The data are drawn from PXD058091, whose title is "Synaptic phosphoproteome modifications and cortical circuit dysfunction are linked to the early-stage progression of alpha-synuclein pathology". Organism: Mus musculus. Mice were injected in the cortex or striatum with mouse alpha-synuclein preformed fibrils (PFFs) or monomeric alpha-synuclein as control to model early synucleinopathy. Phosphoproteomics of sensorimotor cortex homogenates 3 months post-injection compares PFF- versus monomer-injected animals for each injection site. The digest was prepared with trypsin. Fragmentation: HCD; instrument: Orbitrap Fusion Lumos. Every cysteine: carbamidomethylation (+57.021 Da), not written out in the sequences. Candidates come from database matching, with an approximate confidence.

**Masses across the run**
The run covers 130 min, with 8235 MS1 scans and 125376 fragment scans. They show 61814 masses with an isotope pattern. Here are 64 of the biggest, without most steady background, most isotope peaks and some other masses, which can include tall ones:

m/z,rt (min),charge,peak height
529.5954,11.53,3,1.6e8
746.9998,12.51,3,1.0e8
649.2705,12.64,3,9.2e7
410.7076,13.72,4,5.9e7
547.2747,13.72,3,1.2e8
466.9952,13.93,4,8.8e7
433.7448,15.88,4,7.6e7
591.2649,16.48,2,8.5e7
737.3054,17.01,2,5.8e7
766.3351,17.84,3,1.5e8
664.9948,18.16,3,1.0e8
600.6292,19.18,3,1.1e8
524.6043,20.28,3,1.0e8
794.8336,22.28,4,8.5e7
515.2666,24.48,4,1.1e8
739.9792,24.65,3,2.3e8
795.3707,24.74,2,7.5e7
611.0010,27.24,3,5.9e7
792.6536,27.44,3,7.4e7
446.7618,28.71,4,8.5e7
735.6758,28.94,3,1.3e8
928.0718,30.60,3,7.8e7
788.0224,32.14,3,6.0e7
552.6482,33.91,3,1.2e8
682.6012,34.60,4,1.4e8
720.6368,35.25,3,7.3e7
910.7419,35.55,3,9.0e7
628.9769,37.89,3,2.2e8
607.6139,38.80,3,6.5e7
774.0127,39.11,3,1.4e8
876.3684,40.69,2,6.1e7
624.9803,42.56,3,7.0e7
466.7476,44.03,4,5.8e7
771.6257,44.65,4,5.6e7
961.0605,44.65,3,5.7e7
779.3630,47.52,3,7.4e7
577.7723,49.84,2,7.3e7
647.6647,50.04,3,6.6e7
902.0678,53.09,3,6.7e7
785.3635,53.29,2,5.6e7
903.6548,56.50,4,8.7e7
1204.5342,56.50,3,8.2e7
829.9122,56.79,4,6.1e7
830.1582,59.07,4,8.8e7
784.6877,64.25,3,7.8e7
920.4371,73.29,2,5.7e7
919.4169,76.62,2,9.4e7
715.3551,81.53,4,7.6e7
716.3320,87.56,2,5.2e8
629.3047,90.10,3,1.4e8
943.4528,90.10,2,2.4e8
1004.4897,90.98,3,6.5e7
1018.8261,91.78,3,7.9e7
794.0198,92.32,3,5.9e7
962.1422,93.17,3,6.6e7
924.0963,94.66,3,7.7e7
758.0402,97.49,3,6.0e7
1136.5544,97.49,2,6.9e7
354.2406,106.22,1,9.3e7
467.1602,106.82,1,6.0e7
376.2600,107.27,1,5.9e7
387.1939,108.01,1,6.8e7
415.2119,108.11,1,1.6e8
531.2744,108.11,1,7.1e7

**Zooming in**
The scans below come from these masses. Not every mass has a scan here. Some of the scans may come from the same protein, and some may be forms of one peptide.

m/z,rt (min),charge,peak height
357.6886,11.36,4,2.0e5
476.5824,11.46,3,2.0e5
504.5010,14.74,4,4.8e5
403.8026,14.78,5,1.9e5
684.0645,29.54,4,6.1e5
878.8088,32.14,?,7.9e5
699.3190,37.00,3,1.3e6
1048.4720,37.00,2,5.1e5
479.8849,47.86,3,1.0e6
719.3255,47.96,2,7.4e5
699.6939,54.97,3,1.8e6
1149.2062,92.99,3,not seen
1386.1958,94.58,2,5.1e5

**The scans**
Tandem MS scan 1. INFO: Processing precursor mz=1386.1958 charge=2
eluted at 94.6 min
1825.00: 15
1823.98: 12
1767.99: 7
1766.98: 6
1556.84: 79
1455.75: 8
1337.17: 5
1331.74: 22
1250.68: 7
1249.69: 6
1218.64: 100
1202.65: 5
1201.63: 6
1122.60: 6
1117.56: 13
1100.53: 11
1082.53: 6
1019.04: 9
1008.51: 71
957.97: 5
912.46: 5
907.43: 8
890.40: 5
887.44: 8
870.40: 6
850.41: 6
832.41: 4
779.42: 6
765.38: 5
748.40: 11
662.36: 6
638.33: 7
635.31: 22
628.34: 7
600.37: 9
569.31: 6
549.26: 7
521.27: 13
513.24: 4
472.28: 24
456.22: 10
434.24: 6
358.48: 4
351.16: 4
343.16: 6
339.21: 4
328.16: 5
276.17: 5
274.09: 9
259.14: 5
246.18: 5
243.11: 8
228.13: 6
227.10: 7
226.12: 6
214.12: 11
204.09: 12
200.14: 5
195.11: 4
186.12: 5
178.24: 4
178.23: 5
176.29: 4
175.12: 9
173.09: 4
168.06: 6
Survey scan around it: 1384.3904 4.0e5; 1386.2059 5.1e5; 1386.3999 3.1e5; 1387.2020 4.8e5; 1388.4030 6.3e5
Best match: NVNQLS(ph)PDGPLPQLPLPYINSSATR
Match probability: 0.99
Other contenders: nothing close
Assignments:
  175.12 y1
  276.17 y2
  434.24 y4
  521.27 y5
  635.31 y6
  748.40 y7
  1008.51 y9
  1218.64 y11
  1331.74 y12
  1556.84 y14
  1766.98 y16
  1823.98 y17
  214.12 b2
  328.16 b3
  456.22 b4
  569.31 b5
  259.14 y2-17
  1201.63 y11-17
  638.33 b6-98
  850.41 b8-98
  907.43 b9-98
  1117.56 b11-98
  1455.75 b14-98
  186.12 a2
  173.09 int AT
  200.14 int IN-28
  226.12 int PQ
  228.13 int IN
  243.11 int NQ
  339.21 int LPQ
  1767.99 y16 13C
  1825.00 y17 13C

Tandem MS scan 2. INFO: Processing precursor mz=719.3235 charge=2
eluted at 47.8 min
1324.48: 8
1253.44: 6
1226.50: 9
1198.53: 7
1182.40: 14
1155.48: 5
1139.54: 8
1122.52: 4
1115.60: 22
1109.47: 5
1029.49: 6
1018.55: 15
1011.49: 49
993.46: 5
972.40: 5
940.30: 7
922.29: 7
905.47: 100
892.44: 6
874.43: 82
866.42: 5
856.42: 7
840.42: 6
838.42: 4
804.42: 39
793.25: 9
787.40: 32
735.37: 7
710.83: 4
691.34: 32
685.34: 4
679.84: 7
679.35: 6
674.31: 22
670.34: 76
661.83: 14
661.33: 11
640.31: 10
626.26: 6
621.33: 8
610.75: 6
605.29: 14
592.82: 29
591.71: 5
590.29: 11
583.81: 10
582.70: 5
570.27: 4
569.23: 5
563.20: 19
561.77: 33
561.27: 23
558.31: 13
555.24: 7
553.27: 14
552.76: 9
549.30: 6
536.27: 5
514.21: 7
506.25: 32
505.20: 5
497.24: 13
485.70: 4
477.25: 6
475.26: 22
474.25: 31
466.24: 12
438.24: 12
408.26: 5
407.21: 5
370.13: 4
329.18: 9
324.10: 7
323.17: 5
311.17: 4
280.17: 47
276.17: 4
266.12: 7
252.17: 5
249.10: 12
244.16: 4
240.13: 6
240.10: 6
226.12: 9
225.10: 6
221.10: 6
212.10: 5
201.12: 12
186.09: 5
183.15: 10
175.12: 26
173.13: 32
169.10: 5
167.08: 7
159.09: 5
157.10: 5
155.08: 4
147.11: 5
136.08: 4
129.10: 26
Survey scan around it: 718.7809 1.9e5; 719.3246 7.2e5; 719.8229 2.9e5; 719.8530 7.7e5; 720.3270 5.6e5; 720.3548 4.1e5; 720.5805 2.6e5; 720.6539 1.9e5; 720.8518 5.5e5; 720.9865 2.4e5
Best match: SIQHSIS(ph)MPAMR
Match probability: 0.99
Other contenders: nothing close
Assignments:
  175.12 y1
  474.25 y4
  605.29 y5
  972.40 y8
  1109.47 y9
  555.24 y9^2
  201.12 b2
  329.18 b3
  466.24 b4
  553.27 b5
  674.31 y6-98
  787.40 y7-98
  874.43 y8-98
  1011.49 y9-98
  506.25 y9-98^2
  1139.54 y10-98
  570.27 y10-98^2
  610.75 y10-17^2
  311.17 b3-18
  735.37 b7-98
  866.42 b8-98
  173.13 a2
  438.24 a4
  670.34 precursor-98^2

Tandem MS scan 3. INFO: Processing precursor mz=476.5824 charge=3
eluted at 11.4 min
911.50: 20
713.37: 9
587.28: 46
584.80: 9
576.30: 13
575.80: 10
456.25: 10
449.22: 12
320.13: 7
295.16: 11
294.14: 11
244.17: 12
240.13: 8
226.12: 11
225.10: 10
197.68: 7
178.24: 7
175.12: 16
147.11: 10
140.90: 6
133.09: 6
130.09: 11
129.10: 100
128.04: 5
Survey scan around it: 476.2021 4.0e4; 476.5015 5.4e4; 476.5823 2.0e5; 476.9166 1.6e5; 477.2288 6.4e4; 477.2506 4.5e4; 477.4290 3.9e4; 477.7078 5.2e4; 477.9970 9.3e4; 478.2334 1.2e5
Best match: MKQEPVKPEEGR
Match probability: 0.90
Other contenders: nothing close
Assignments:
  175.12 y1
  587.28 y5
  294.14 y5^2
  911.50 y8
  456.25 y8^2
  584.80 y10^2
  713.37 b6
  575.80 y10-18^2
  576.30 y10-18^2 13C

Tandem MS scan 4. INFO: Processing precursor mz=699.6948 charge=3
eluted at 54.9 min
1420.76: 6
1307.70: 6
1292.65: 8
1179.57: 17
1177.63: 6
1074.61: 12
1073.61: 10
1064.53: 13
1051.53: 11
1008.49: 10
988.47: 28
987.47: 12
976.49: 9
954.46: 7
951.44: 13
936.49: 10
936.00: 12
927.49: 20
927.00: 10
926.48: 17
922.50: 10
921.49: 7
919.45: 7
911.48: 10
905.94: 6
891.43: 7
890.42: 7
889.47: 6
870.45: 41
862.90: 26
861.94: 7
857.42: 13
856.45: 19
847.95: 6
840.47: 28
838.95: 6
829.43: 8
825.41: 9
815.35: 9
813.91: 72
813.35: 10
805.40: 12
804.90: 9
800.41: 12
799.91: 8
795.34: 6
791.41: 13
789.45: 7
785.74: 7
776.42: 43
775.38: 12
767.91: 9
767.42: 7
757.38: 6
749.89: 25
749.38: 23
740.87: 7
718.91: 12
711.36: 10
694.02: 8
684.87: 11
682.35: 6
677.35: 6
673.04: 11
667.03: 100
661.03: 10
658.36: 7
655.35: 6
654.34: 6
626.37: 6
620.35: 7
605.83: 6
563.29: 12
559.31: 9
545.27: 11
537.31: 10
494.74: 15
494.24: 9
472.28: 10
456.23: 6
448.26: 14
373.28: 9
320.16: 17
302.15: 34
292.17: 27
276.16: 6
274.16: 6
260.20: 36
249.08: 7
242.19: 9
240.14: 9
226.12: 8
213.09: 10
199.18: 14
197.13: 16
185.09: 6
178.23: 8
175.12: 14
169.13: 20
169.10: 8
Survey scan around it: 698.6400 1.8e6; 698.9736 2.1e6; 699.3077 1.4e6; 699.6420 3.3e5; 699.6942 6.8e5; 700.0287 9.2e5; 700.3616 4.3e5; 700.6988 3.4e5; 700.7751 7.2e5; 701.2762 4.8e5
Best match: FVKNNQYNISVVATDTAGR
Match probability: 0.25
Other contenders: LQSIGTENTEENRRFFR (0.10)
The evidence is split between these peptides.
Assignments (first sequence):
  175.12 y1
  889.47 y9
  976.49 y10
  804.90 y15^2
  861.94 y16^2
  1008.49 b8
  1307.70 b11
  654.34 b11^2
  694.02 precursor-17^3
  805.40 y15^2 13C

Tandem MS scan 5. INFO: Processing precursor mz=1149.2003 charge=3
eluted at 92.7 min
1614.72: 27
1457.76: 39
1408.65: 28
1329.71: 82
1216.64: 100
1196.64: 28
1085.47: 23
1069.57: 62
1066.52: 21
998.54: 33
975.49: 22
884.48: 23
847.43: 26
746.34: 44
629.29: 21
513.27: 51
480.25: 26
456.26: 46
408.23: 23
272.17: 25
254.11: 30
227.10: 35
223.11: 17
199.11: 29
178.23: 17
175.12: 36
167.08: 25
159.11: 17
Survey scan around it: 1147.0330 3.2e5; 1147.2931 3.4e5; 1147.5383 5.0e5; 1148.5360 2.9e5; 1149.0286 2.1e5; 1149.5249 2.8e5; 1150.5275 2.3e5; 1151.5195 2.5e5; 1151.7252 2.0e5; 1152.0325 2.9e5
Best match: (ac)-MDLKESPSEGSLQPS(ph)S(ph)IQIFANTSTLHGIR
Match probability: 0.15
Other contenders: (ac)-MDLKESPS(ph)EGSLQPSS(ph)IQIFANTSTLHGIR (0.10); (ac)-MDLKESPS(ph)EGSLQPS(ph)SIQIFANTSTLHGIR (0.10); (ac)-MDLKESPSEGS(ph)LQPSS(ph)IQIFANTSTLHGIR (0.10)
Same sequence; the site is what is uncertain.
Assignments (first sequence):
  175.12 y1
  884.48 y8
  998.54 y9
  1069.57 y10
  1216.64 y11
  1329.71 y12
  746.34 b6

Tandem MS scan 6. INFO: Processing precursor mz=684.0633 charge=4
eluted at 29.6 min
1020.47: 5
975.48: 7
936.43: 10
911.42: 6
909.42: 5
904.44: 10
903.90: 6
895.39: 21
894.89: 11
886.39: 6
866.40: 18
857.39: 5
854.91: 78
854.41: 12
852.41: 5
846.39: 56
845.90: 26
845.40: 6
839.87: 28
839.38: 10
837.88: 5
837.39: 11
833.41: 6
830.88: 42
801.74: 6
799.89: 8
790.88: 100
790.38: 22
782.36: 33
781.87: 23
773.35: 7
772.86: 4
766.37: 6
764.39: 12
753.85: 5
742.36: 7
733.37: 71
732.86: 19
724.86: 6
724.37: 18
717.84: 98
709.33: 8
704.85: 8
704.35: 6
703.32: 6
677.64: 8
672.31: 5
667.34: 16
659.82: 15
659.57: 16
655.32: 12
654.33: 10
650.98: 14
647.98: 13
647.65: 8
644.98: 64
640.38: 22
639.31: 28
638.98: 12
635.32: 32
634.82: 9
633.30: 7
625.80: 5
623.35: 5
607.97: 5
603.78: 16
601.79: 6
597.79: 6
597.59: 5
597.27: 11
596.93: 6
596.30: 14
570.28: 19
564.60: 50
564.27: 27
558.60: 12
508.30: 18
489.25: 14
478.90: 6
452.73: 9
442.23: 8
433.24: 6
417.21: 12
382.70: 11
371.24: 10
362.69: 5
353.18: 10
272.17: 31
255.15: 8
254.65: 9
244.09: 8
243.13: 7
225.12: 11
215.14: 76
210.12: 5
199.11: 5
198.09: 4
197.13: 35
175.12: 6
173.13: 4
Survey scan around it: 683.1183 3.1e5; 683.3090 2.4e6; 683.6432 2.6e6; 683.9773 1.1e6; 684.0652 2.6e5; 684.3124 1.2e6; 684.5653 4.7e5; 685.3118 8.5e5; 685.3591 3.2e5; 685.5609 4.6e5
Best match: TGEGHRREPADLDPEAAS(ph)PAYSQAK
Match probability: 0.99
Other contenders: nothing close
Assignments:
  433.24 y4
  596.30 y5
  667.34 y6
  764.39 y7
  382.70 y7^2
  603.78 b11^2
  717.84 b13^2
  478.90 b13^3
  766.37 b14^2
  830.88 b15^2
  866.40 b16^2
  833.41 y8-98
  417.21 y8-98^2
  452.73 y9-98^2
  975.48 y10-98
  772.86 y15-98^2
  709.33 b13-17^2
  857.39 b16-18^2
  936.43 b18-98^2
  1020.47 b20-98^2
  659.57 precursor-98^4
  244.09 int GEG
  659.82 precursor-98^4 13C

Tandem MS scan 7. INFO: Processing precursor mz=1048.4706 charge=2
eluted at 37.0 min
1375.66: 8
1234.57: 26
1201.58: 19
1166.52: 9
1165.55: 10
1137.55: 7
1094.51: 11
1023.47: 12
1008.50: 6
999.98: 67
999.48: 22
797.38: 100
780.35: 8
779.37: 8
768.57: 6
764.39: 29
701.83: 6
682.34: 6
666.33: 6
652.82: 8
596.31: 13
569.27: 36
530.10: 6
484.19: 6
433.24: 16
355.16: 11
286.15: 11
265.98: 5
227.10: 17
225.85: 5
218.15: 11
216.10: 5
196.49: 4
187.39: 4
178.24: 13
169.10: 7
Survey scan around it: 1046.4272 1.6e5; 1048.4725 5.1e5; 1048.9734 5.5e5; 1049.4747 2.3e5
Against scan 6, the neutral mass is about 637.30 Da lighter. Shared peaks include that scan's y4, y5 and y7.
Best match: REPADLDPEAAS(ph)PAYSQAK
Match probability: 0.99
Other contenders: nothing close
Assignments:
  218.15 y2
  433.24 y4
  596.31 y5
  764.39 y7
  286.15 b2
  569.27 b5
  797.38 b7
  1023.47 b9
  1094.51 b10
  1165.55 b11
  1201.58 y12-98
  779.37 b7-18
  780.35 b7-17
  1234.57 b12-98
  701.83 b14-98^2
  1137.55 a11
  999.48 precursor-98^2
  169.10 int PA
  216.10 int SQ
  227.10 int EP

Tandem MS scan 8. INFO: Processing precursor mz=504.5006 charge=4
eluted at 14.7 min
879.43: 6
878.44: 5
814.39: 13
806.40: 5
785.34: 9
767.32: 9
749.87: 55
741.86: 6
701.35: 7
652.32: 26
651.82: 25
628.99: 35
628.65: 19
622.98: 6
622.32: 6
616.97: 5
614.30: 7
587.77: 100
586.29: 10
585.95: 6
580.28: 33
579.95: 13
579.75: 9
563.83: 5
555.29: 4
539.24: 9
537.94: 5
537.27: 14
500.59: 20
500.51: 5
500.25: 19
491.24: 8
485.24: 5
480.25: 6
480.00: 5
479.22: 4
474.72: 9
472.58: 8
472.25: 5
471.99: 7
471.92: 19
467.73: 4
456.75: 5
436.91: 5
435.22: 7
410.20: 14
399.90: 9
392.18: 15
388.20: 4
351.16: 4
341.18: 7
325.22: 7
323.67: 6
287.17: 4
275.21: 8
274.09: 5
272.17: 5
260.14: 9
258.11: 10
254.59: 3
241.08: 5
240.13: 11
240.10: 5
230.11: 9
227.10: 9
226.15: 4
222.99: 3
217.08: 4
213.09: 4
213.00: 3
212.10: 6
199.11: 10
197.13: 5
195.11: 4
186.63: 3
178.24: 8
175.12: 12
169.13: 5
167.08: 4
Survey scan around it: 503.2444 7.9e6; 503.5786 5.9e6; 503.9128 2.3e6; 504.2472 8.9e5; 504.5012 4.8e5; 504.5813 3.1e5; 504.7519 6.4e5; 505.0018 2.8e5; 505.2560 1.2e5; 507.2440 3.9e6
Relative to scan 3, the neutral mass is about 587.25 Da heavier. Shared peaks include scan 3's y1. Moved by the same mass, divided by the ion's charge: that scan's y5^2 to 587.77 (y10^2 here), y8^2 to 749.87 (y13^2 here).
Best match: MKQEPVKPEEGRDMANR
Match probability: 0.99
Other contenders: nothing close
Assignments:
  175.12 y1
  491.24 y4
  410.20 y7^2
  474.72 y8^2
  539.24 y9^2
  587.77 y10^2
  392.18 y10^3
  651.82 y11^2
  701.35 y12^2
  749.87 y13^2
  500.25 y13^3
  814.39 y14^2
  585.95 y15^3
  628.65 y16^3
  260.14 b2
  388.20 b3
  614.30 b5
  169.13 int PV-28
  197.13 int PV
  199.11 int EP-28
  227.10 int EP
  230.11 int QE-28
  240.10 int QE-18
  258.11 int QE
  325.22 int PVK
  500.59 y13^3 13C
  628.99 y16^3 13C
  652.32 y11^2 13C

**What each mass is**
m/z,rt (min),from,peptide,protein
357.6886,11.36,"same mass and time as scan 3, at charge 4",MKQEPVKPEEGR,Rhoa
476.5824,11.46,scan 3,MKQEPVKPEEGR,Rhoa
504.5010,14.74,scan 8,MKQEPVKPEEGRDMANR,Rhoa
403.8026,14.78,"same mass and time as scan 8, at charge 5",MKQEPVKPEEGRDMANR,Rhoa
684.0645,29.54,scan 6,TGEGHRREPADLDPEAAS(ph)PAYSQAK,Myo18a
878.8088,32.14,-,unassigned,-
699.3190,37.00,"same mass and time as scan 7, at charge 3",REPADLDPEAAS(ph)PAYSQAK,Myo18a
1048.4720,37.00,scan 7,REPADLDPEAAS(ph)PAYSQAK,Myo18a
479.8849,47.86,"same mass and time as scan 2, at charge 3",SIQHSIS(ph)MPAMR,Tpd52 (or a close relative)
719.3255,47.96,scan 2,SIQHSIS(ph)MPAMR,Tpd52 (or a close relative)
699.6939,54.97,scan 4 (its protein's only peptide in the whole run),FVKNNQYNISVVATDTAGR (only a guess),"Dsc1, a contaminant, if the peptide is right (rests on one peptide)"
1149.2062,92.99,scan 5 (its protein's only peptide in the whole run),(ac)-MDLKESPSEGSLQPS(ph)S(ph)IQIFANTSTLHGIR (only a guess),"Asic2, if the peptide is right (rests on one peptide)"
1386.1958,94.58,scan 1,NVNQLS(ph)PDGPLPQLPLPYINSSATR,Trappc8

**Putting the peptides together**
- Scans 3 and 8: 2 peptides of Transforming protein RhoA (Rhoa, Q9QUI0). These scans cover residues 134-150 of its 193 residues.
- Scans 6 and 7: 2 peptides of Isoform 6 of Unconventional myosin-XVIIIa (Myo18a, Q9JMH9-6). These scans cover residues 323-347 of its 2062 residues.